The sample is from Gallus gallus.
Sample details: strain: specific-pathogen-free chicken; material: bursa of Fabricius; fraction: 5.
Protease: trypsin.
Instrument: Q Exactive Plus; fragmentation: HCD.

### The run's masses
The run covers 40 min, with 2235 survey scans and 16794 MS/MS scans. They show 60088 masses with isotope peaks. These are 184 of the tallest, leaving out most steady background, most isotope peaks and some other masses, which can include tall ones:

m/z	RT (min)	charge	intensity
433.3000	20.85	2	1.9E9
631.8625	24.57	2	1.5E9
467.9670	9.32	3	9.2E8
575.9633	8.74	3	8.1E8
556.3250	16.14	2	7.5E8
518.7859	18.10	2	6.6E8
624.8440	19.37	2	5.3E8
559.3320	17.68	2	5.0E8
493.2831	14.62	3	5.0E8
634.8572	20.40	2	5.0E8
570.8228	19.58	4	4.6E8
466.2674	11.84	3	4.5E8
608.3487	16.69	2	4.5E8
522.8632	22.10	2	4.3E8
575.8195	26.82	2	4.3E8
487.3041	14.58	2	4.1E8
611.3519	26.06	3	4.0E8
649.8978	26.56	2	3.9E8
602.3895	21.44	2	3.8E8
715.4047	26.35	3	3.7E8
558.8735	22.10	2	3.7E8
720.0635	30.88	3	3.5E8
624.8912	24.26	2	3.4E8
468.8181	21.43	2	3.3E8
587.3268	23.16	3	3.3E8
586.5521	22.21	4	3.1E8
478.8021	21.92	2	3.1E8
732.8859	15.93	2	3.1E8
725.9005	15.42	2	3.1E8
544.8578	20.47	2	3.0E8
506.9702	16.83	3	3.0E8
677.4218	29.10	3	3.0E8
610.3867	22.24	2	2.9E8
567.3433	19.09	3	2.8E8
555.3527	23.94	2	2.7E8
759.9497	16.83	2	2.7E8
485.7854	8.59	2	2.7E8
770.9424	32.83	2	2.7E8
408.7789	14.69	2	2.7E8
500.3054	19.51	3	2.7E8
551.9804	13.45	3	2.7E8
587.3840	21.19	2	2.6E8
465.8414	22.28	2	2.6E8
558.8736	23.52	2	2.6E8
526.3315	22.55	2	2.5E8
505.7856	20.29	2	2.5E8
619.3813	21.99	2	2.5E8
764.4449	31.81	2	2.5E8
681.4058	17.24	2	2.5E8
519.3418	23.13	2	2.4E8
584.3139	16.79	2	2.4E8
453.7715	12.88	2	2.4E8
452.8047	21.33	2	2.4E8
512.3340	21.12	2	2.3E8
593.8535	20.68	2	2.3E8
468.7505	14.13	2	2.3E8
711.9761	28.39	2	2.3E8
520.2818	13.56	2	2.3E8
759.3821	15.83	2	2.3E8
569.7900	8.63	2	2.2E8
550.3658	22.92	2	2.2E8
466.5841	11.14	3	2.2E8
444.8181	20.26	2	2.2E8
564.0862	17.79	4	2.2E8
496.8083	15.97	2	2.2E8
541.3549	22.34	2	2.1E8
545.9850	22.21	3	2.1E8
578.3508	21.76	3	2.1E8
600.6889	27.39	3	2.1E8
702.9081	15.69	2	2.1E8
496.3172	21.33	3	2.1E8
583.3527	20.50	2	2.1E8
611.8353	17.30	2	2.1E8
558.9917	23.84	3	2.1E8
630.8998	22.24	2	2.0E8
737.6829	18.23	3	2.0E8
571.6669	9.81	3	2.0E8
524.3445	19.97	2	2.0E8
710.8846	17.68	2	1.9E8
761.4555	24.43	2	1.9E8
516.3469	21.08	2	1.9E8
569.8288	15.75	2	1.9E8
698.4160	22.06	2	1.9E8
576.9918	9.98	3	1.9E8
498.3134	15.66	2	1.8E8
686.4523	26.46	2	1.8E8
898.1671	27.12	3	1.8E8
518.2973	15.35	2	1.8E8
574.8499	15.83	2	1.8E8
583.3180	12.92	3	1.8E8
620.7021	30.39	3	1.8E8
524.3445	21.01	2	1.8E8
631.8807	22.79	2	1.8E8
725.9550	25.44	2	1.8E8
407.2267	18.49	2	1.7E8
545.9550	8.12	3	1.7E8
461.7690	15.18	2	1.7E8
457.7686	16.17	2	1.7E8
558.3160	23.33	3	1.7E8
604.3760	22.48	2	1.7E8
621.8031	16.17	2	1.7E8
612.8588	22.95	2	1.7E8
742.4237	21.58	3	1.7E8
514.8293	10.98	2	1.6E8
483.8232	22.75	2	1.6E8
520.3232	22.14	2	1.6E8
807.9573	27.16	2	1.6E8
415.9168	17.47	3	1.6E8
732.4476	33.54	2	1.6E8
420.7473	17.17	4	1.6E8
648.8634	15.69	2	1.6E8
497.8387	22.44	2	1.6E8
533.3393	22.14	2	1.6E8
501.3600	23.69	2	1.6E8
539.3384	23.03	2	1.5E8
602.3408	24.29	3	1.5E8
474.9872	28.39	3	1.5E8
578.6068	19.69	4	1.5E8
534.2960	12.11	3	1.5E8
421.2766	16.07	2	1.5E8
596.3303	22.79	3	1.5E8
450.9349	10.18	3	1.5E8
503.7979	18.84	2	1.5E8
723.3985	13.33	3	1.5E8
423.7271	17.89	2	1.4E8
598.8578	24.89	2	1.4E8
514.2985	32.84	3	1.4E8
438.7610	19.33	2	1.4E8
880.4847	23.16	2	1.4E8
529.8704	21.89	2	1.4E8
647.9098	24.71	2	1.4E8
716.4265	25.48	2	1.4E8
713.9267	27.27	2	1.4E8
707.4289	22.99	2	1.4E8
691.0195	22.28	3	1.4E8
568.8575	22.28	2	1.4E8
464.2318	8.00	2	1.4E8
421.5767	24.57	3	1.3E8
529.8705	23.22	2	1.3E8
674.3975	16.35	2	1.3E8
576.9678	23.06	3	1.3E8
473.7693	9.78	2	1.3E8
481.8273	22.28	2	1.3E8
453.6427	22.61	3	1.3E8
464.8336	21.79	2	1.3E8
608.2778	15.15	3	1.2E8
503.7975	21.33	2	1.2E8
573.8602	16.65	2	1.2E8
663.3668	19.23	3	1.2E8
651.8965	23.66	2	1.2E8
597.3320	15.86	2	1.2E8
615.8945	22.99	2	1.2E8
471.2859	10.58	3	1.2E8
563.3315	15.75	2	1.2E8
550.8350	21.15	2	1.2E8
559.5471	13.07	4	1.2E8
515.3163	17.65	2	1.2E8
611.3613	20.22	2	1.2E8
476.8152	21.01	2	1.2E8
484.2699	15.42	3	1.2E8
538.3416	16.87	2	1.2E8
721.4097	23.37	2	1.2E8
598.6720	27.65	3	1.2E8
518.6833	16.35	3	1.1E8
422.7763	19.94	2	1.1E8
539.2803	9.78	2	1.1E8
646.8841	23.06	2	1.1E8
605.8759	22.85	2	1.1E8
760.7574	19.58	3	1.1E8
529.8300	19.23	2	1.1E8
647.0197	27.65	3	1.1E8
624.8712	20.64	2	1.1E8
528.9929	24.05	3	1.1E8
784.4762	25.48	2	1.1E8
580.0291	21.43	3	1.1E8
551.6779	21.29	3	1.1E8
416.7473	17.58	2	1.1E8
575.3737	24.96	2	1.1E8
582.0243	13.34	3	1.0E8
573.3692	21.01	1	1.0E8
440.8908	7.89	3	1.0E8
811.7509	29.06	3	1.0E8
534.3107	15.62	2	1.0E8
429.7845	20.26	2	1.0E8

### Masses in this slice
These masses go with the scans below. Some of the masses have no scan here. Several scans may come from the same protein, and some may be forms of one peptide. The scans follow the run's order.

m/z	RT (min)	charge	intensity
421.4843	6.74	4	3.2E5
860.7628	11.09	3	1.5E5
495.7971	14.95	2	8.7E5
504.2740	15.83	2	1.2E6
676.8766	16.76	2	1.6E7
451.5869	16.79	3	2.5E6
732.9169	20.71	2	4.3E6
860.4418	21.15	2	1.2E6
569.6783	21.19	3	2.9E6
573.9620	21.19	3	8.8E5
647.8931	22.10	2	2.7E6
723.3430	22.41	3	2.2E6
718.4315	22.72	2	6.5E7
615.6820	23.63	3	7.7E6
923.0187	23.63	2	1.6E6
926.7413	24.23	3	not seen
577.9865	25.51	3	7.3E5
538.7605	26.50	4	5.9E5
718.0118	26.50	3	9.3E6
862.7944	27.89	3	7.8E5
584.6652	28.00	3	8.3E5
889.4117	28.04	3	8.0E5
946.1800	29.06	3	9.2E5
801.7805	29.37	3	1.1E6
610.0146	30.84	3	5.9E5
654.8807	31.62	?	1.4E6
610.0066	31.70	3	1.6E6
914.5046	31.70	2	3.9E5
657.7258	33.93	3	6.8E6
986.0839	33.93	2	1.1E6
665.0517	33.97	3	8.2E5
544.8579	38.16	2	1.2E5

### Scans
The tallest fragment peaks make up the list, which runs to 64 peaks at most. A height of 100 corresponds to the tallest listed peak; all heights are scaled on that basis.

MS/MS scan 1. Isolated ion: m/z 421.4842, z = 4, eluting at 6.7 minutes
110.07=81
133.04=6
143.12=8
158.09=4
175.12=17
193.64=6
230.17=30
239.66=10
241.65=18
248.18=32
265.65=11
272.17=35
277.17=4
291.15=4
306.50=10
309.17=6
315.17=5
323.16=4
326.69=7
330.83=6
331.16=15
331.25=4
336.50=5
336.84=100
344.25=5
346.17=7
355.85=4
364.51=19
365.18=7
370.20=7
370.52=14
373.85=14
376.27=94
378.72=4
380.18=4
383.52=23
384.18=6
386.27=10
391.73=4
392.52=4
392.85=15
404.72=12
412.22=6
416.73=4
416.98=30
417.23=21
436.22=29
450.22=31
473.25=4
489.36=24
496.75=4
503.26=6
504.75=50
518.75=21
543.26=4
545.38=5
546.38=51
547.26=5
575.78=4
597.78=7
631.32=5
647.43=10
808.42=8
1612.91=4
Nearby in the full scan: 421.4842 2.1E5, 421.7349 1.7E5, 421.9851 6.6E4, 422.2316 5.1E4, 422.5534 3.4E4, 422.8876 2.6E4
Possible peptides:
- [TMT6plex]-RHESC[Carbamidomethyl]HTGIK[TMT6plex], 99%
Protein: Vascular endothelial zinc finger 1 (VEZF1, F1NQY0)
Ion assignments: 110.07 immonium H, 133.04 immonium C(cam), 193.64 b(1)(2+), 230.17 whole tag, 326.69 b(3)(2+), 346.17 b(6)(3+), 370.20 b(4)(2+), 376.27 y(1), 386.27 b(1), 416.98 precursor-H2O(4+), 417.23 precursor-NH3(4+), 450.22 b(5)(2+), 489.36 y(2), 518.75 b(6)(2+), 546.38 y(3), 597.78 b(8)(2+), 647.43 y(4)

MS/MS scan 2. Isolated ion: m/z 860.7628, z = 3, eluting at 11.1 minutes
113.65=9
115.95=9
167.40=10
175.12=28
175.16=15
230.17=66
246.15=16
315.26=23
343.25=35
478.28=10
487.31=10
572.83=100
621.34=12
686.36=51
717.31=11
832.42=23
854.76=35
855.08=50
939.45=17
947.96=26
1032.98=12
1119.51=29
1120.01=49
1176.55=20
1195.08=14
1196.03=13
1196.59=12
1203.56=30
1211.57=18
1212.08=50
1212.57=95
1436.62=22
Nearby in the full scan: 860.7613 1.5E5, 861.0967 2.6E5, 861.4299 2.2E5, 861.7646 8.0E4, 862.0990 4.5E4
Possible peptides:
- [TMT6plex]-LSSGEESNQC[Carbamidomethyl]DTK[TMT6plex]PSQQAR, 90%
Protein: BDP1ral transcription factor IIIB subunit (BDP1, A0A8V0YAS3)
Ion assignments: 175.12 y(1), 230.17 whole tag, 246.15 y(2), 315.26 a(1), 343.25 b(1), 572.83 y(8)(2+), 621.34 y(9)-H2O(2+), 686.36 y(6), 832.42 b(6), 854.76 precursor-H2O(3+), 855.08 precursor-NH3(3+), 939.45 y(14)(2+), 947.96 b(13)(2+), 1119.51 y(18)(2+), 1120.01 y(18)(2+) M+1, 1195.08 b(18)-NH3(2+), 1203.56 b(18)(2+), 1436.62 b(11)

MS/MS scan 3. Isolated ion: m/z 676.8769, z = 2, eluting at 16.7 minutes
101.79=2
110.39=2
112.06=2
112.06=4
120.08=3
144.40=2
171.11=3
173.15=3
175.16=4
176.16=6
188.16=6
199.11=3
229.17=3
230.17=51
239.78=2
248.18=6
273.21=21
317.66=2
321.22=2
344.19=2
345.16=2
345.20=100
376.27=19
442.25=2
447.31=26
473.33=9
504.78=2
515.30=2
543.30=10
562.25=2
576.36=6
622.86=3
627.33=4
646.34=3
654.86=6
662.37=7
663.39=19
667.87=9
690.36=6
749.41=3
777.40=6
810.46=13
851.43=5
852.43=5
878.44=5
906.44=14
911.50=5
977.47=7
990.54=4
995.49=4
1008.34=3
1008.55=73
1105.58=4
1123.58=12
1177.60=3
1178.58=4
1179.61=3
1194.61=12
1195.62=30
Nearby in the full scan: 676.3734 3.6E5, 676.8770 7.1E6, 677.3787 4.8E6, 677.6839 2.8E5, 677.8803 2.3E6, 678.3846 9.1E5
Possible peptides:
- [TMT6plex]-DPTFSEAK[TMT6plex], 99%
Protein: Glutathione hydrolase (GGT5, A0A8V1AD56)
Ion assignments: 120.08 immonium F, 171.11 int. PT-CO, 199.11 int. PT, 230.17 whole tag, 345.20 b(1), 376.27 y(1), 442.25 b(2), 447.31 y(2), 504.78 y(7)(2+), 515.30 a(3), 543.30 b(3), 562.25 int. PTFSE, 576.36 y(3), 662.37 a(4), 663.39 y(4), 667.87 precursor-H2O(2+), 690.36 b(4), 749.41 a(5), 777.40 b(5), 810.46 y(5), 906.44 b(6), 911.50 y(6), 977.47 b(7), 990.54 y(7)-H2O, 1008.55 y(7)

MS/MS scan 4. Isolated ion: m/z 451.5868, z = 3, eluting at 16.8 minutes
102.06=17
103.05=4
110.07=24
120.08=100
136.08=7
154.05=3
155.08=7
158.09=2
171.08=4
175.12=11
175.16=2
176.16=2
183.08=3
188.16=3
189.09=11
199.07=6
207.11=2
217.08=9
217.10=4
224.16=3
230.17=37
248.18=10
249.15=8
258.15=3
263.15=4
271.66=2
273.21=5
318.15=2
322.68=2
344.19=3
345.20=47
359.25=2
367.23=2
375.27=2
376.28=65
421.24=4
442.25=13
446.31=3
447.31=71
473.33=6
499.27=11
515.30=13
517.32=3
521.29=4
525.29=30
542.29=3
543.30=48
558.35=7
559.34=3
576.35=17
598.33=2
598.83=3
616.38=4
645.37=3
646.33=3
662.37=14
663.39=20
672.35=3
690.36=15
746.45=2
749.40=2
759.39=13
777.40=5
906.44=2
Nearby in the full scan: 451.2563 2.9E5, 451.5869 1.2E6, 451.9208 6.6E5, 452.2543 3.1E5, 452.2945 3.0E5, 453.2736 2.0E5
The same neutral mass as scan 3, in a different charge state and at about the same time. Shared peaks include scan 3's b(3), b(4), b(5), b(6), y(1), y(2), y(3) and y(4).
Possible peptides:
- [TMT6plex]-DPTFSEAK[TMT6plex], 99%
Protein: Glutathione hydrolase (GGT5, A0A8V1AD56)
Ion assignments: 102.06 immonium E, 120.08 immonium F, 189.09 int. SE-CO, 199.07 int. SE-H2O, 217.08 int. SE, 224.16 y(2)(2+), 230.17 whole tag, 345.20 b(1), 359.25 y(1)-NH3, 376.28 y(1), 442.25 b(2), 447.31 y(2), 515.30 a(3), 525.29 b(3)-H2O, 543.30 b(3), 558.35 y(3)-H2O, 576.35 y(3), 645.37 y(4)-H2O, 662.37 a(4), 663.39 y(4), 672.35 b(4)-H2O, 690.36 b(4), 749.40 a(5), 759.39 b(5)-H2O, 777.40 b(5), 906.44 b(6)

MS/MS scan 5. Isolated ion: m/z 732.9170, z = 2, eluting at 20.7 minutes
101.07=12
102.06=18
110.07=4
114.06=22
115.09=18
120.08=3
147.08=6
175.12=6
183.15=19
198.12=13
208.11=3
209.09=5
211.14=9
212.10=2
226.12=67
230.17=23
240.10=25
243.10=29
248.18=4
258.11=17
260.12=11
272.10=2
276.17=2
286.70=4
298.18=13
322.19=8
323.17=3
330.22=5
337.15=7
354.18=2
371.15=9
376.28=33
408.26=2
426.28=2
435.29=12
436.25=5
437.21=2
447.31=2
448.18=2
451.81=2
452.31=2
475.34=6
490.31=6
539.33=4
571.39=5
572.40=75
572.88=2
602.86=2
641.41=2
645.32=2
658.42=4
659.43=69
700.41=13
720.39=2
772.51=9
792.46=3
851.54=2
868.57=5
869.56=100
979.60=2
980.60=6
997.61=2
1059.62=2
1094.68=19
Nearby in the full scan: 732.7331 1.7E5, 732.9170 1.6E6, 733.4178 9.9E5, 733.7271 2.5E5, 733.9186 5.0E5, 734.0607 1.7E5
Possible peptides:
- [Acetyl]-AEQPQPISPVK[TMT6plex], 99%
Protein: Mitochondrial carnitine/acylcarnitine carrier protein (SLC25A20, A0A8V0ZFV5)
Ion assignments: 101.07 immonium Q, 102.06 immonium E, 114.06 b(1), 183.15 int. PI-CO, 198.12 int. QP-CO, 211.14 int. PI, 226.12 int. QP, 230.17 whole tag, 240.10 int. EQ-H2O, 243.10 b(2), 258.11 int. EQ, 298.18 int. PIS, 354.18 int. QPQ, 371.15 b(3), 376.28 y(1), 426.28 y(6)-H2O(2+), 435.29 y(6)(2+), 436.25 int. PQPI, 475.34 y(2), 490.31 y(7)-H2O(2+), 539.33 y(8)-NH3(2+), 572.40 y(3), 602.86 y(9)-H2O(2+), 641.41 y(4)-H2O, 659.43 y(4), 772.51 y(5), 869.56 y(6), 980.60 y(7)-NH3, 1094.68 y(8)

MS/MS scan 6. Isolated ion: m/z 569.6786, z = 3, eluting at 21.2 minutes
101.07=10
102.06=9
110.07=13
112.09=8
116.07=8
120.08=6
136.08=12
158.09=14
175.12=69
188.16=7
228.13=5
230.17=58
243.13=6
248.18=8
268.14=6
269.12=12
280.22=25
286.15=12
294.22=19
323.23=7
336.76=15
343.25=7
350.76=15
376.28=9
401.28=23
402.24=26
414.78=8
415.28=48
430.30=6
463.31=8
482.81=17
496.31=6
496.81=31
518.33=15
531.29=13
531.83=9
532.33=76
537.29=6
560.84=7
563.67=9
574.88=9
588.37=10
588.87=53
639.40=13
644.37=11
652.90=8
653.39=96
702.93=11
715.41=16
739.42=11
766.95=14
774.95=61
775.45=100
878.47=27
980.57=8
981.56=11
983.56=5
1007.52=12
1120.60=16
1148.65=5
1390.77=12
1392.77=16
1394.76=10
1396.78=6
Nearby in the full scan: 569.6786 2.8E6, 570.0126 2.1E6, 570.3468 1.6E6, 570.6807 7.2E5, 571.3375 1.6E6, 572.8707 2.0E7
Possible peptides:
- [TMT6plex]-K[TMT6plex]LEYALEVQR, 99%
Protein: Centromere protein U (CENPU, Q2Z1W2)
Ion assignments: 101.07 immonium Q, 102.06 immonium E, 112.09 immonium R-NH3, 136.08 immonium Y, 158.09 y(1)-NH3, 175.12 y(1), 228.13 int. VQ, 230.17 whole tag, 243.13 int. LE, 286.15 y(2)-NH3, 294.22 b(1)(2+), 350.76 b(2)(2+), 402.24 y(3), 415.28 b(3)(2+), 496.81 b(4)(2+), 531.29 y(4), 532.33 b(5)(2+), 563.67 precursor-H2O(3+), 588.87 b(6)(2+), 644.37 y(5), 653.39 b(7)(2+), 702.93 b(8)(2+), 715.41 y(6), 878.47 y(7), 1007.52 y(8), 1120.60 y(9)

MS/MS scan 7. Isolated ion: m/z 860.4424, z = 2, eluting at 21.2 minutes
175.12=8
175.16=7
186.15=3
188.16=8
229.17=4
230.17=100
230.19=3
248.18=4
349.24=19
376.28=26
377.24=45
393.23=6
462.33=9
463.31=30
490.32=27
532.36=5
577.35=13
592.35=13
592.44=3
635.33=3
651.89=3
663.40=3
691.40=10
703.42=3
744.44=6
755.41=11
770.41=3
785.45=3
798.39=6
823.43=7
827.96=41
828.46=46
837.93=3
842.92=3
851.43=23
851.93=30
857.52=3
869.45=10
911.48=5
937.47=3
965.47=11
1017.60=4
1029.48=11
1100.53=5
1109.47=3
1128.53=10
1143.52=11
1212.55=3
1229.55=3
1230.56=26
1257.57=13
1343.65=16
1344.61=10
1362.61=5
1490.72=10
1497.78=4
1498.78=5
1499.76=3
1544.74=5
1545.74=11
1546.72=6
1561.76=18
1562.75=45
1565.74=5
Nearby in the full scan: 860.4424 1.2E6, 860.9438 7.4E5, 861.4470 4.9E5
Possible peptides:
- [TMT6plex]-FLSNC[Carbamidomethyl]NYESK[TMT6plex], 99%
Protein: Glutathione hydrolase (GGT5, A0A8V1AD56)
Ion assignments: 230.17 whole tag, 349.24 a(1), 376.28 y(1), 377.24 b(1), 462.33 a(2), 463.31 y(2), 490.32 b(2), 577.35 b(3), 592.35 y(3), 663.40 a(4), 691.40 b(4), 755.41 y(4), 823.43 a(5), 851.43 b(5), 851.93 precursor-NH3(2+), 869.45 y(5), 965.47 b(6), 1029.48 y(6), 1128.53 b(7), 1143.52 y(7), 1212.55 y(8)-H2O, 1230.56 y(8), 1257.57 b(8), 1343.65 y(9), 1344.61 b(9)

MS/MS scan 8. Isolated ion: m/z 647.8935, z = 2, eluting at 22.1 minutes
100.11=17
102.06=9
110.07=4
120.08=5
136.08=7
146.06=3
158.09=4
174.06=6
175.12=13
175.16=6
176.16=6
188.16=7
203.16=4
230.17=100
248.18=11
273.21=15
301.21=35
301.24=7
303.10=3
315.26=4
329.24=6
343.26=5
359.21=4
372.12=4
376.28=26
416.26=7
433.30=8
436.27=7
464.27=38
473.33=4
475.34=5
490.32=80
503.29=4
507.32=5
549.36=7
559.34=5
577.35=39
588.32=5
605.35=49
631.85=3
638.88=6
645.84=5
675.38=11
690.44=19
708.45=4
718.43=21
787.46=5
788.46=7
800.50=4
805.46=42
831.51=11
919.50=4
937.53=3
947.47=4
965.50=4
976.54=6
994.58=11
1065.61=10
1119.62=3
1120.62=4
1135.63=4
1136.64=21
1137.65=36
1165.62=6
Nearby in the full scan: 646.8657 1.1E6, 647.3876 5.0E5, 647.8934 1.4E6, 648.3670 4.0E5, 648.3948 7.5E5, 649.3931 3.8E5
Possible peptides:
- [TMT6plex]-AYLLN[Deamidated]GGK[TMT6plex], 99%
Protein: Insulin like growth factor 2 receptor (IGF2R, A0A8V0XQI9)
Ion assignments: 136.08 immonium Y, 230.17 whole tag, 273.21 a(1), 301.21 b(1), 376.28 y(1), 416.26 y(6)(2+), 433.30 y(2), 436.27 a(2), 464.27 b(2), 490.32 y(3), 549.36 a(3), 559.34 b(3)-H2O, 577.35 b(3), 588.32 y(4)-NH3, 605.35 y(4), 638.88 precursor-H2O(2+), 690.44 b(4), 718.43 y(5), 787.46 b(5)-H2O, 805.46 b(5), 831.51 y(6), 919.50 b(7), 994.58 y(7)

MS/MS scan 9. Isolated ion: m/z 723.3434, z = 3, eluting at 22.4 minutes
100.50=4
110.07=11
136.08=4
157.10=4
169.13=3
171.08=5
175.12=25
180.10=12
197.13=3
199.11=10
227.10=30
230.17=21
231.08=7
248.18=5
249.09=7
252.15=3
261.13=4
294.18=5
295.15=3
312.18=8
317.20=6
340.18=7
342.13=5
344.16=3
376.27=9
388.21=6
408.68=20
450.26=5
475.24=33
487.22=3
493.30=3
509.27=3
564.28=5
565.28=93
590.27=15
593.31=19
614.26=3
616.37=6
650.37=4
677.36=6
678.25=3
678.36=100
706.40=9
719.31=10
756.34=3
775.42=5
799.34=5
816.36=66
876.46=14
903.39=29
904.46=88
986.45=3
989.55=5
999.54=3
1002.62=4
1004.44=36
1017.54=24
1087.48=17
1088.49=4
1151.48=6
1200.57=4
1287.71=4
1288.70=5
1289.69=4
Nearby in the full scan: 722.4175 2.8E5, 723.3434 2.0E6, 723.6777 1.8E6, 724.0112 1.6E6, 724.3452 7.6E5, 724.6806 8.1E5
Possible peptides:
- [TMT6plex]-GYDLPELM[Oxidation]TSPEDYHR, 99%
Protein: Interferon regulatory factor 4 (IRF4, A0A8V0Y4X6)
Ion assignments: 110.07 immonium H, 136.08 immonium Y, 175.12 y(1), 199.11 int. PE-CO, 227.10 int. PE, 230.17 whole tag, 231.08 int. M[Oxidation]T-H2O, 249.09 int. M[Oxidation]T, 261.13 int. LM[Oxidation], 295.15 y(2)-NH3, 312.18 y(2), 340.18 int. LPE, 342.13 int. PED, 408.68 y(6)(2+), 450.26 b(2), 475.24 y(3), 487.22 int. PELM[Oxidation], 565.28 b(3), 590.27 y(4), 650.37 a(4), 678.36 b(4), 719.31 y(5), 775.42 b(5), 799.34 y(6)-NH3, 816.36 y(6), 876.46 a(6), 903.39 y(7), 904.46 b(6), 989.55 a(7), 999.54 b(7)-H2O, 1004.44 y(8), 1017.54 b(7), 1087.48 y(9)-CH4SO, 1151.48 y(9), 1200.57 y(10)-CH4SO

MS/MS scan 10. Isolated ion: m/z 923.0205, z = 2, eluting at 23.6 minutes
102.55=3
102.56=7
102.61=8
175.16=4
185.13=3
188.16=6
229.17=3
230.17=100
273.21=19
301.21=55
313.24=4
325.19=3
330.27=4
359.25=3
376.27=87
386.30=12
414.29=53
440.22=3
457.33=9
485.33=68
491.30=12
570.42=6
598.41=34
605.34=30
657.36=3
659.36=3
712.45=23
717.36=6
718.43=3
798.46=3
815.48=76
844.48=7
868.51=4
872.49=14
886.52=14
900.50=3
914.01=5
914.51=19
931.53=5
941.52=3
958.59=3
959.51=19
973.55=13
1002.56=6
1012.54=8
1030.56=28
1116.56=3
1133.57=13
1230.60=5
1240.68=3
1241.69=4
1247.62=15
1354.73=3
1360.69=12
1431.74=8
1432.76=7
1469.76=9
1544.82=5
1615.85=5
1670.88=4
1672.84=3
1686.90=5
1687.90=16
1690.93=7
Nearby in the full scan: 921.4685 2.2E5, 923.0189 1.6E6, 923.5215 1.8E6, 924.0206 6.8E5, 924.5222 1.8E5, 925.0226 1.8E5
Possible peptides:
- [TMT6plex]-ALALNC[Carbamidomethyl]SAPINDK[TMT6plex], 99%
Protein: E3 ubiquitin-protein ligase UHRF (UHRF1, A0A8V1AJ28)
Ion assignments: 185.13 int. LA, 230.17 whole tag, 273.21 a(1), 301.21 b(1), 325.19 int. PIN, 359.25 y(1)-NH3, 376.27 y(1), 386.30 a(2), 414.29 b(2), 457.33 a(3), 485.33 b(3), 491.30 y(2), 570.42 a(4), 598.41 b(4), 605.34 y(3), 712.45 b(5), 718.43 y(4), 798.46 y(5)-NH3, 815.48 y(5), 844.48 a(6), 868.51 y(6)-H2O, 872.49 b(6), 886.52 y(6), 914.01 precursor-H2O(2+), 914.51 precursor-NH3(2+), 931.53 a(7), 941.52 b(7)-H2O, 959.51 b(7), 973.55 y(7), 1002.56 a(8), 1012.54 b(8)-H2O, 1030.56 b(8), 1116.56 y(8)-NH3, 1133.57 y(8), 1230.60 y(9)-NH3, 1240.68 b(10), 1241.69 b(10) M+1, 1247.62 y(9), 1354.73 b(11), 1360.69 y(10), 1431.74 y(11), 1469.76 b(12), 1544.82 y(12)

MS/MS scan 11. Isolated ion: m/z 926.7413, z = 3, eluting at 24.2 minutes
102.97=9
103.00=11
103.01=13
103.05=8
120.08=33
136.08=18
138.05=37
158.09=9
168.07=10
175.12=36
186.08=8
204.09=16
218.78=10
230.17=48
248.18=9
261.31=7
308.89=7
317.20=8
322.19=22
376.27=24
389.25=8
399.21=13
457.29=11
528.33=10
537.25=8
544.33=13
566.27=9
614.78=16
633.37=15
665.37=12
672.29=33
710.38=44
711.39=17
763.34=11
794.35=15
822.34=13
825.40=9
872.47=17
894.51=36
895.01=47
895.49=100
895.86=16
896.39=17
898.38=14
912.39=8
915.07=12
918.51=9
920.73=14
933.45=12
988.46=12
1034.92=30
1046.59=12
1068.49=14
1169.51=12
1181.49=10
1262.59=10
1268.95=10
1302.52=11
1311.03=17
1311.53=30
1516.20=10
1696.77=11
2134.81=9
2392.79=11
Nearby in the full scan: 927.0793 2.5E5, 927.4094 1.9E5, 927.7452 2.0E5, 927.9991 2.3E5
Possible peptides:
- [TMT6plex]-STEC[Carbamidomethyl]SYRDDEGNFYDFSSLTR, 98%
Protein: Insulin like growth factor 2 receptor (IGF2R, A0A8V0XQI9)
Ion assignments: 120.08 immonium F, 136.08 immonium Y, 158.09 y(1)-NH3, 175.12 y(1), 230.17 whole tag, 317.20 b(1), 389.25 y(3), 614.78 b(8)(2+), 672.29 b(9)(2+), 710.38 y(6), 794.35 b(5), 822.34 b(12)(2+), 825.40 y(7), 895.86 b(13)(2+), 920.73 precursor-H2O(3+), 988.46 y(8), 1034.92 b(15)(2+)

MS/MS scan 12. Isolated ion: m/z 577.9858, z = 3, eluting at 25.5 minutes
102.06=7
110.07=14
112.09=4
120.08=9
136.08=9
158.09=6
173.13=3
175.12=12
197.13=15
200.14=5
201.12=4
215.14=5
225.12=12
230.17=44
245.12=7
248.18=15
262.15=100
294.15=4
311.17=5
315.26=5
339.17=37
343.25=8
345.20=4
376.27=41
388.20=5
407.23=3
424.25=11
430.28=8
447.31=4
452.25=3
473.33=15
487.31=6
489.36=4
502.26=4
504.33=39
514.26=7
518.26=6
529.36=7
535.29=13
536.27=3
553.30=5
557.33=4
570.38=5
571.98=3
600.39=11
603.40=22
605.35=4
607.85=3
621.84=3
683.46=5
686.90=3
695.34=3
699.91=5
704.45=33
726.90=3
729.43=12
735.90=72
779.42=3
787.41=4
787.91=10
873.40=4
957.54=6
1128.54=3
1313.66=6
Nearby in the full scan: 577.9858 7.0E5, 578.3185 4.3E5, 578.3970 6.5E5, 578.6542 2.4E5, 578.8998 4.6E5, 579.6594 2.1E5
Possible peptides:
- [TMT6plex]-LSVAELDRELDSR, 99%
Protein: Vacuolar protein sorting-associated protein 8 homolog (VPS8, A0A8V0ZSS0)
Ion assignments: 102.06 immonium E, 112.09 immonium R-NH3, 158.09 y(1)-NH3, 175.12 y(1), 230.17 whole tag, 245.12 y(2)-NH3, 262.15 y(2), 315.26 a(1), 343.25 b(1), 388.20 y(6)(2+), 430.28 b(2), 502.26 y(8)(2+), 514.26 int. ELDR, 529.36 b(3), 557.33 b(8)(2+), 571.98 precursor-H2O(3+), 600.39 b(4), 621.84 b(9)(2+), 726.90 b(11)-H2O(2+), 729.43 b(5), 735.90 b(11)(2+), 779.42 b(12)(2+), 873.40 y(7)-NH3, 957.54 b(7)

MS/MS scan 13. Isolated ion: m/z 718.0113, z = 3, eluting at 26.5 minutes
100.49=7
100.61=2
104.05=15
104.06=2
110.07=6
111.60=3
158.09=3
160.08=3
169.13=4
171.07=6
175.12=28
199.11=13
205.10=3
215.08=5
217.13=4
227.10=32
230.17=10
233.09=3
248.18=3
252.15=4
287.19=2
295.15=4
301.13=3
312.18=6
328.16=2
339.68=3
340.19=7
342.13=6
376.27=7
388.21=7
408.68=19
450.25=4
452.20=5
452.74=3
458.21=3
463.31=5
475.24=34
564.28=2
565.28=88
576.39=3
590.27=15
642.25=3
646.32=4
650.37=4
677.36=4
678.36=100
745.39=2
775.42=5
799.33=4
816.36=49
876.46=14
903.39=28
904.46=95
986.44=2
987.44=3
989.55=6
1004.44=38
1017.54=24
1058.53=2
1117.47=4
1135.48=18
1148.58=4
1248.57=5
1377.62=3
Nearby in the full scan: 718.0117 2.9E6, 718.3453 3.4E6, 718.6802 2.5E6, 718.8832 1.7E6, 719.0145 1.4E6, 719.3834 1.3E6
Against scan 9, the neutral mass is about 16.00 Da lighter. Recurring here: that scan's y(1), y(2), y(3), y(4), y(6), y(6)(2+), y(7) and y(8). Shifted by that mass: scan 9's y(9) to 1135.48.
Possible peptides:
- [TMT6plex]-GYDLPELMTSPEDYHR, 99%
Protein: Interferon regulatory factor 4 (IRF4, A0A8V0Y4X6)
Ion assignments: 104.05 immonium M, 110.07 immonium H, 158.09 y(1)-NH3, 175.12 y(1), 199.11 int. PE-CO, 227.10 int. PE, 230.17 whole tag, 287.19 b(1), 295.15 y(2)-NH3, 301.13 int. YH, 312.18 y(2), 340.19 int. LPE, 342.13 int. PED, 408.68 y(6)(2+), 450.25 b(2), 452.20 y(7)(2+), 458.21 y(3)-NH3, 475.24 y(3), 565.28 b(3), 590.27 y(4), 642.25 int. PEDYH, 650.37 a(4), 678.36 b(4), 775.42 b(5), 799.33 y(6)-NH3, 816.36 y(6), 876.46 a(6), 903.39 y(7), 904.46 b(6), 989.55 a(7), 1004.44 y(8), 1017.54 b(7), 1117.47 y(9)-H2O, 1135.48 y(9), 1148.58 b(8), 1248.57 y(10)

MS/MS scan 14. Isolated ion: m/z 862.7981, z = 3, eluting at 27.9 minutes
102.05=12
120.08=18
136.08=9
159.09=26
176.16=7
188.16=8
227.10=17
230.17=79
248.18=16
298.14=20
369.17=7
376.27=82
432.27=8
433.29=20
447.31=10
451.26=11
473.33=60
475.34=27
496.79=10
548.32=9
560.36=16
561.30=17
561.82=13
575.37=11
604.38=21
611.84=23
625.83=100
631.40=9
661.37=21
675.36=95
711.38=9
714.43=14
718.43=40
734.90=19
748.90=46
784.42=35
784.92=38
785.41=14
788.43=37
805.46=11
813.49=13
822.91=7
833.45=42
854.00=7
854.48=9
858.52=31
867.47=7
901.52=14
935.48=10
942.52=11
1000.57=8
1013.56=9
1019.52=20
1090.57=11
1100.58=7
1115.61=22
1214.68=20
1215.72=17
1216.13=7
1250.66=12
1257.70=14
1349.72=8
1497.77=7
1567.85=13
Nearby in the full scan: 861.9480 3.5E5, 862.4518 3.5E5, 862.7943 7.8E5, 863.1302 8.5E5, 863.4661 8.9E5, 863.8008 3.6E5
Possible peptides: unknown

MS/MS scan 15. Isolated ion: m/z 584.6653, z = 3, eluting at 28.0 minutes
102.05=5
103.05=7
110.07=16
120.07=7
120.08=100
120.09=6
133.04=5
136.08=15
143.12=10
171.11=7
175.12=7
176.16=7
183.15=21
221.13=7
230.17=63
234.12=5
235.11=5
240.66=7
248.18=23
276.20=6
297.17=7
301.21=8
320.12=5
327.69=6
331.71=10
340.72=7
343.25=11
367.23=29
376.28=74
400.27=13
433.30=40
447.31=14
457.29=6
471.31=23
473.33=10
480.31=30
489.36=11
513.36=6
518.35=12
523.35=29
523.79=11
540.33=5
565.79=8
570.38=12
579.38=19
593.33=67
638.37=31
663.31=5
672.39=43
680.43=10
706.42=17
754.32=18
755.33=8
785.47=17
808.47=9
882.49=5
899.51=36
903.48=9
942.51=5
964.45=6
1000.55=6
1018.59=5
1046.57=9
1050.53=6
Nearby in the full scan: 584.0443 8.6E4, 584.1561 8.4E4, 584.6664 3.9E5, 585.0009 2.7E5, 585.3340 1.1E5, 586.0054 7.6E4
Possible peptides:
- [TMT6plex]-IQSNINFLC[Carbamidomethyl]GK[TMT6plex], 99%
Protein: Insulin like growth factor 2 receptor (IGF2R, A0A8V0XQI9)
Ion assignments: 120.08 immonium F, 133.04 immonium C(cam), 230.17 whole tag, 297.17 y(3)(2+), 343.25 b(1), 376.28 y(1), 433.30 y(2), 471.31 b(2), 540.33 b(3)-H2O, 593.33 y(3), 672.39 b(4), 706.42 y(4), 785.47 b(5), 882.49 b(6)-NH3, 899.51 b(6), 1018.59 a(7), 1046.57 b(7)

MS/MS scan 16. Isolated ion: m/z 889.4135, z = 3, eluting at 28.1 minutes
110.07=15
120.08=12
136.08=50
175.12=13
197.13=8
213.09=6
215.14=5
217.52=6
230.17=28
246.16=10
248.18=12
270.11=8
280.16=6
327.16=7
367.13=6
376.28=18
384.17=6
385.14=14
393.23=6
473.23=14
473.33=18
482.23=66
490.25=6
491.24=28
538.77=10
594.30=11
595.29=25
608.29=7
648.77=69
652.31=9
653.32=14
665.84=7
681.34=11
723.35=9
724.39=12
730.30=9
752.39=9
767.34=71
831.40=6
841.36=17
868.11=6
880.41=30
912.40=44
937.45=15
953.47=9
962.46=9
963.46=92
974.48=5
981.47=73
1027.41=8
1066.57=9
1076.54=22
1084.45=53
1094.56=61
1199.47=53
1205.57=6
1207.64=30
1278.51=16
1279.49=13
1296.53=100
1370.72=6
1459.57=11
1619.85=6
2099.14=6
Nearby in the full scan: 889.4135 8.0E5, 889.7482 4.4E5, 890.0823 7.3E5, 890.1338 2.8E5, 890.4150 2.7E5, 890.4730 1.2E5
Possible peptides:
- [TMT6plex]-YSDGDLTLIYPN[Deamidated]GDAC[Carbamidomethyl]SSGFQR, 99%
Protein: Insulin like growth factor 2 receptor (IGF2R, A0A8V0XQI9)
Ion assignments: 120.08 immonium F, 136.08 immonium Y, 175.12 y(1), 197.13 int. LT-H2O, 213.09 int. PN[Deamidated], 215.14 int. LT, 230.17 whole tag, 270.11 int. PN[Deamidated]G, 385.14 int. PN[Deamidated]GD, 393.23 b(1), 594.30 y(5), 595.29 b(3), 648.77 y(12)(2+), 652.31 b(4), 730.30 y(13)(2+), 767.34 b(5), 841.36 y(7), 912.40 y(8), 963.46 b(7)-H2O, 981.47 b(7), 1076.54 b(8)-H2O, 1084.45 y(10), 1094.56 b(8), 1199.47 y(11), 1207.64 b(9), 1278.51 y(12)-H2O, 1279.49 y(12)-NH3, 1296.53 y(12)

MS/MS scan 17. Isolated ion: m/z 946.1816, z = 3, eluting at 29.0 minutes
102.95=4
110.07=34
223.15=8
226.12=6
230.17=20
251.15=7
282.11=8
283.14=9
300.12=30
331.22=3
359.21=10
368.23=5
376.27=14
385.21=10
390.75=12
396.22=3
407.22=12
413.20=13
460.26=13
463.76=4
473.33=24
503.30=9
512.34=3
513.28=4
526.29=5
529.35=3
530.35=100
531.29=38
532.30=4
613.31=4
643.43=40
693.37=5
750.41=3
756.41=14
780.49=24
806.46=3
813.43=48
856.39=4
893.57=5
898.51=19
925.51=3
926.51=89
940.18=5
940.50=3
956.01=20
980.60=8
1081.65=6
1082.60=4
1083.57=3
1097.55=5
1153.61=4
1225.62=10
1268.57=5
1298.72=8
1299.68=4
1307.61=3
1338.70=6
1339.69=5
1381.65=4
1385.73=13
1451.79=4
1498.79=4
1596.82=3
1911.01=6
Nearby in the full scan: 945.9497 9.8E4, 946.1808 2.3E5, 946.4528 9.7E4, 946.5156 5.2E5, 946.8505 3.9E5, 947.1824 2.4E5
Possible peptides:
- [TMT6plex]-ETAPQGIPSDLLSGC[Carbamidomethyl]TSLHIGPK[TMT6plex], 99%
Protein: Glutathione hydrolase (GGT5, A0A8V1AD56)
Ion assignments: 110.07 immonium H, 223.15 int. LH-CO, 226.12 int. PQ, 230.17 whole tag, 251.15 int. LH, 282.11 int. PSD-H2O, 283.14 int. PQG, 300.12 int. PSD, 331.22 a(1), 359.21 b(1), 376.27 y(1), 390.75 y(5)(2+), 396.22 int. PQGI, 413.20 int. IPSD, 460.26 b(2), 473.33 y(2), 503.30 a(3), 512.34 y(3)-H2O, 513.28 b(3)-H2O, 526.29 int. PSDLL, 530.35 y(3), 531.29 b(3), 613.31 int. PSDLLS, 643.43 y(4), 693.37 y(11)(2+), 756.41 b(5), 780.49 y(5), 806.46 y(13)(2+), 813.43 b(6), 893.57 y(6), 898.51 a(7), 926.51 b(7), 940.18 precursor-H2O(3+), 940.50 precursor-NH3(3+), 956.01 y(16)(2+), 980.60 y(7), 1081.65 y(8), 1097.55 b(19)(2+), 1153.61 y(20)(2+), 1225.62 b(10), 1338.70 b(11), 1385.73 y(11), 1451.79 b(12), 1911.01 y(16)

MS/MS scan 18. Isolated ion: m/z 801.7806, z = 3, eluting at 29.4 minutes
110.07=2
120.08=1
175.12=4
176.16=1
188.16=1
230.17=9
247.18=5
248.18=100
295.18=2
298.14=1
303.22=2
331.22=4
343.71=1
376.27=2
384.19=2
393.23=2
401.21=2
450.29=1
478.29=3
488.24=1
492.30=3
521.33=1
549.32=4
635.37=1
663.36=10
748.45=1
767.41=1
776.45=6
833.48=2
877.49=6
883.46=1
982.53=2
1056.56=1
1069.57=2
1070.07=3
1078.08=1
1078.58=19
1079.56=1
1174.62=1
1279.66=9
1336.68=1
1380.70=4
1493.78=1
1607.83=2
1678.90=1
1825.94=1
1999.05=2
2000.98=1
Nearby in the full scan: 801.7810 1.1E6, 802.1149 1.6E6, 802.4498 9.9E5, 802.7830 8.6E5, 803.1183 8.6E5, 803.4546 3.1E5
Possible peptides: not identified

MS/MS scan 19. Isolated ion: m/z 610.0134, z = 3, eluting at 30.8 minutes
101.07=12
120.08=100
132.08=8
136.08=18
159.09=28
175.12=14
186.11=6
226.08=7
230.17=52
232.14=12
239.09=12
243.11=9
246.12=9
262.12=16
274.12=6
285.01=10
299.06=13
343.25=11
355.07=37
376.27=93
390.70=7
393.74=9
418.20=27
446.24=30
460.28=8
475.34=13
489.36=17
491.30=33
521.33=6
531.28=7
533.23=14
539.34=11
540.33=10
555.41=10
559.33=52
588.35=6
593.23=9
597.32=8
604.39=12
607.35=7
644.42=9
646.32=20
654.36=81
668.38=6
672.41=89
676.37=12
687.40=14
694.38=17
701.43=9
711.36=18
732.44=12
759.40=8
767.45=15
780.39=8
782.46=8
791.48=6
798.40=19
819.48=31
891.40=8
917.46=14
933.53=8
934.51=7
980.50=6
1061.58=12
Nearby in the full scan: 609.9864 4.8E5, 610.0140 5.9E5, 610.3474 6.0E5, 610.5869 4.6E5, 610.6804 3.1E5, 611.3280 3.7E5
Possible peptides:
- [TMT6plex]-TDLLFNQIYDK[TMT6plex], 99%
Protein: Vacuolar protein sorting-associated protein 8 homolog (VPS8, A0A8V0ZSS0)
Ion assignments: 101.07 immonium Q, 120.08 immonium F, 136.08 immonium Y, 230.17 whole tag, 243.11 int. NQ, 262.12 int. FN, 376.27 y(1), 446.24 b(2), 491.30 y(2), 559.33 b(3), 644.42 a(4), 654.36 y(3), 672.41 b(4), 767.45 y(4), 791.48 a(5), 819.48 b(5), 933.53 b(6), 1061.58 b(7)
Probable second peptide in the scan: [TMT6plex]-VMFSPFGQIEEC[Carbamidomethyl]R, charge 3, m/z 610.30; its peaks: 175.12 y(1), 460.28 b(2), 593.23 y(4), 607.35 b(3), 694.38 b(4), 891.40 y(7)

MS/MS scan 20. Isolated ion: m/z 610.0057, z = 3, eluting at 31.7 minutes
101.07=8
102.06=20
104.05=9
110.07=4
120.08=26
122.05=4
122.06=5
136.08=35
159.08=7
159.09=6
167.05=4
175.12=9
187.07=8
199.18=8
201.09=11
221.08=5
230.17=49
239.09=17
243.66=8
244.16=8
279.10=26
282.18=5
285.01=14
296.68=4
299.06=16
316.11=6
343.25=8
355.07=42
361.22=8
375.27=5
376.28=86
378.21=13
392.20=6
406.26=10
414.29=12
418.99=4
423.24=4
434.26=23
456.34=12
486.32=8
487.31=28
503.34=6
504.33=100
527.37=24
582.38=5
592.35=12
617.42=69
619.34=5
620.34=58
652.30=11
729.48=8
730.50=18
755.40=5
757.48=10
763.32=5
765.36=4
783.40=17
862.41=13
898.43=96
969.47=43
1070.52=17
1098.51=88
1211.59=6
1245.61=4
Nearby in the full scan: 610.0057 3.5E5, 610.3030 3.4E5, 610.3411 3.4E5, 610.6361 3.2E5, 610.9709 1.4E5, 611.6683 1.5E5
Possible peptides:
- [TMT6plex]-GFWYDAEILQK[TMT6plex], 99%
Protein: E3 ubiquitin-protein ligase UHRF (UHRF1, A0A8V1AJ28)
Ion assignments: 101.07 immonium Q, 102.06 immonium E, 120.08 immonium F, 136.08 immonium Y, 159.08 int. DA-CO, 159.09 immonium W, 187.07 int. DA, 201.09 int. AE, 230.17 whole tag, 244.16 y(2)-NH3(2+), 279.10 int. YD, 316.11 int. DAE, 376.28 y(1), 406.26 a(2), 434.26 b(2), 487.31 y(2)-NH3, 504.33 y(2), 592.35 a(3), 617.42 y(3), 620.34 b(3), 730.50 y(4), 783.40 b(4), 898.43 b(5), 969.47 b(6), 1070.52 a(7), 1098.51 b(7), 1211.59 b(8)

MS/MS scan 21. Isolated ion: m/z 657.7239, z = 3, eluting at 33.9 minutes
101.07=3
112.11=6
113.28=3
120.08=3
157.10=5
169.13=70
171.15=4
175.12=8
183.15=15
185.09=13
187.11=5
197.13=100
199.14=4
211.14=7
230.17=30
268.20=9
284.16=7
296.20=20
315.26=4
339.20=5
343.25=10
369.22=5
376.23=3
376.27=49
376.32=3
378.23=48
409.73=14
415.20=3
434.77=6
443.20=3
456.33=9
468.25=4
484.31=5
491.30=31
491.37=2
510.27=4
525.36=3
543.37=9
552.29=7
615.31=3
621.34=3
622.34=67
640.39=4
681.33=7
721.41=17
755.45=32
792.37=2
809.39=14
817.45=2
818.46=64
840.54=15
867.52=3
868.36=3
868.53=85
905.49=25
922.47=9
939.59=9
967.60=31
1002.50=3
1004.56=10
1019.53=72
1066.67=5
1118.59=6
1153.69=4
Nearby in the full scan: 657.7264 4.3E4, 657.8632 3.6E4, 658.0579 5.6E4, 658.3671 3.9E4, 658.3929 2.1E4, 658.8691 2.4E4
Possible peptides:
- [TMT6plex]-LLSDPLVVSPVMDK[TMT6plex], 99%
Protein: Glutathione hydrolase (GGT5, A0A8V1AD56)
Ion assignments: 157.10 int. SP-CO, 169.13 int. PV-CO, 171.15 int. VV-CO, 183.15 int. PL-CO, 185.09 int. SP, 187.11 int. VS, 197.13 int. PV, 199.14 int. VV, 211.14 int. PL, 230.17 whole tag, 284.16 int. VSP, 315.26 a(1), 343.25 b(1), 376.27 y(1), 409.73 y(5)(2+), 415.20 int. SPVM, 443.20 int. PVMD, 456.33 b(2), 491.30 y(2), 525.36 b(3)-H2O, 543.37 b(3), 622.34 y(3), 640.39 b(4)-H2O, 721.41 y(4), 755.45 b(5), 818.46 y(5), 840.54 a(6), 868.53 b(6), 905.49 y(6), 967.60 b(7), 1004.56 y(7), 1066.67 b(8), 1153.69 b(9)

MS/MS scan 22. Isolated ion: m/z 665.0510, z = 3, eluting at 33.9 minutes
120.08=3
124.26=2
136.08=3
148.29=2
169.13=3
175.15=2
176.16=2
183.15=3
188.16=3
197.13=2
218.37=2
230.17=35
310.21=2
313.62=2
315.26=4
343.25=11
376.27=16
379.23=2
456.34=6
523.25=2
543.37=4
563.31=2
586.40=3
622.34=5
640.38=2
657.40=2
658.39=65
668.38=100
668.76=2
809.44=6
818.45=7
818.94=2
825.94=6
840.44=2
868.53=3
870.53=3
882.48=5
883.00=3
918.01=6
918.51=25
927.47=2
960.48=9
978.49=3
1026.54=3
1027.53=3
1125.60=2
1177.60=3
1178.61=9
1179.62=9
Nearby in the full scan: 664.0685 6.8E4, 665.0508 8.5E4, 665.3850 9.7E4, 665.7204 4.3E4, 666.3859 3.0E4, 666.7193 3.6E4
Against scan 21, the neutral mass is about 21.98 Da heavier. The peaks in common include that scan's b(1), b(2), b(3), b(6) and y(1). Shifted by that mass: scan 21's y(5) to 840.44, y(6) to 927.47, y(7) to 1026.54.
Possible peptides:
- [TMT6plex]-LLSDPLVVSPVMDK[TMT6plex] plus a sodium ion in place of a proton (+21.982 Da), site not determined, 90%
Protein: Glutathione hydrolase (GGT5, A0A8V1AD56)
Ion assignments: 169.13 int. PV-CO, 197.13 int. PV, 230.17 whole tag, 310.21 int. PLV, 315.26 a(1), 343.25 b(1), 376.27 y(1), 456.34 b(2), 543.37 b(3), 563.31 y(8)(2+), 640.38 b(4)-H2O, 658.39 b(4), 668.38 y(10)(2+), 825.94 y(13)(2+), 840.44 y(5), 868.53 b(6), 927.47 y(6), 1026.54 y(7)

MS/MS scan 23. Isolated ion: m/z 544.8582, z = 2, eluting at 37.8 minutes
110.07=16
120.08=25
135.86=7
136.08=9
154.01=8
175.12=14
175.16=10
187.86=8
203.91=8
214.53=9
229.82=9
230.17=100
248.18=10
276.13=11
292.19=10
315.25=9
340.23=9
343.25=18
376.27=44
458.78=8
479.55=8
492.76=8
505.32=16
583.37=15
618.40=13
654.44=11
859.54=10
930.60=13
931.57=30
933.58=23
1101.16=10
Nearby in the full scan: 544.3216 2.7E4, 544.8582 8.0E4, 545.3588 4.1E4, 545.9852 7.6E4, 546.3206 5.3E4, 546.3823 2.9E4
Possible peptides: unassigned

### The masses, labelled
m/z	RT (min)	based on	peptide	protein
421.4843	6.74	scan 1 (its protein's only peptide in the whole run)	[TMT6plex]-RHESC[Carbamidomethyl]HTGIK[TMT6plex]	VEZF1 (rests on one peptide)
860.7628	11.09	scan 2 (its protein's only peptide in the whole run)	[TMT6plex]-LSSGEESNQC[Carbamidomethyl]DTK[TMT6plex]PSQQAR	BDP1 (rests on one peptide)
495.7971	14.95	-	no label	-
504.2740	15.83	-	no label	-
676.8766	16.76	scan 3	[TMT6plex]-DPTFSEAK[TMT6plex]	GGT5
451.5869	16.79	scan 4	[TMT6plex]-DPTFSEAK[TMT6plex]	GGT5
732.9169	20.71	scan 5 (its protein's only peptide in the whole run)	[Acetyl]-AEQPQPISPVK[TMT6plex]	SLC25A20 (rests on one peptide)
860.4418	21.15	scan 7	[TMT6plex]-FLSNC[Carbamidomethyl]NYESK[TMT6plex]	GGT5
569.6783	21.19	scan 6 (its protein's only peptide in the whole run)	[TMT6plex]-K[TMT6plex]LEYALEVQR	CENPU (rests on one peptide)
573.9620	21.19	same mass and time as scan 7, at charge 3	[TMT6plex]-FLSNC[Carbamidomethyl]NYESK[TMT6plex]	GGT5
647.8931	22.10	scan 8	[TMT6plex]-AYLLN[Deamidated]GGK[TMT6plex]	IGF2R
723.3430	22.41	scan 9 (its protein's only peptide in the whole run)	[TMT6plex]-GYDLPELM[Oxidation]TSPEDYHR	IRF4 (rests on one peptide)
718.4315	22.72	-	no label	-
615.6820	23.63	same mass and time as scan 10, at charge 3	[TMT6plex]-ALALNC[Carbamidomethyl]SAPINDK[TMT6plex]	UHRF1
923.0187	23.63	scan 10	[TMT6plex]-ALALNC[Carbamidomethyl]SAPINDK[TMT6plex]	UHRF1
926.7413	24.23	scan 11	[TMT6plex]-STEC[Carbamidomethyl]SYRDDEGNFYDFSSLTR	IGF2R
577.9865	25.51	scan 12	[TMT6plex]-LSVAELDRELDSR	VPS8
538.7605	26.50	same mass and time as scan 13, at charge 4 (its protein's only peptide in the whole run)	[TMT6plex]-GYDLPELMTSPEDYHR	IRF4 (rests on one peptide)
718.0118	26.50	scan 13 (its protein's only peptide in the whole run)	[TMT6plex]-GYDLPELMTSPEDYHR	IRF4 (rests on one peptide)
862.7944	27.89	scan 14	no label	-
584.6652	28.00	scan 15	[TMT6plex]-IQSNINFLC[Carbamidomethyl]GK[TMT6plex]	IGF2R
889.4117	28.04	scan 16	[TMT6plex]-YSDGDLTLIYPN[Deamidated]GDAC[Carbamidomethyl]SSGFQR	IGF2R
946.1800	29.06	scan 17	[TMT6plex]-ETAPQGIPSDLLSGC[Carbamidomethyl]TSLHIGPK[TMT6plex]	GGT5
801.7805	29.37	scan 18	no label	-
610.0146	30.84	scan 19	[TMT6plex]-TDLLFNQIYDK[TMT6plex]	VPS8
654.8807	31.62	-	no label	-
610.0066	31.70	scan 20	[TMT6plex]-GFWYDAEILQK[TMT6plex]	UHRF1
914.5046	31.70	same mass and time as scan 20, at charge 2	[TMT6plex]-GFWYDAEILQK[TMT6plex]	UHRF1
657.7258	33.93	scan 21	[TMT6plex]-LLSDPLVVSPVMDK[TMT6plex]	GGT5
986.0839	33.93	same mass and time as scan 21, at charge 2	[TMT6plex]-LLSDPLVVSPVMDK[TMT6plex]	GGT5
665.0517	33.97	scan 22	[TMT6plex]-LLSDPLVVSPVMDK[TMT6plex] + a sodium ion in place of a proton (+21.982 Da) (site open)	GGT5
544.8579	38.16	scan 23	no label	-

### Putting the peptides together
- Scans 3, 4, 7, 17, 21 and 22: 4 peptides of Glutathione hydrolase (GGT5, A0A8V1AD56). These scans cover residues 225-247, 280-293, 448-455 and 490-499 of its 674 residues.
- Scans 8, 11, 15 and 16: 4 peptides of Insulin like growth factor 2 receptor (IGF2R, A0A8V0XQI9). These scans cover residues 203-213, 485-506, 1405-1425 and 2492-2499 of its 2532 residues.
- Scans 10 and 20: 2 peptides of E3 ubiquitin-protein ligase UHRF (UHRF1, A0A8V1AJ28). These scans cover residues 284-294 and 557-569 of its 825 residues.
- Scans 12 and 19: 2 peptides of Vacuolar protein sorting-associated protein 8 homolog (VPS8, A0A8V0ZSS0). These scans cover residues 124-136 and 680-690 of its 1494 residues.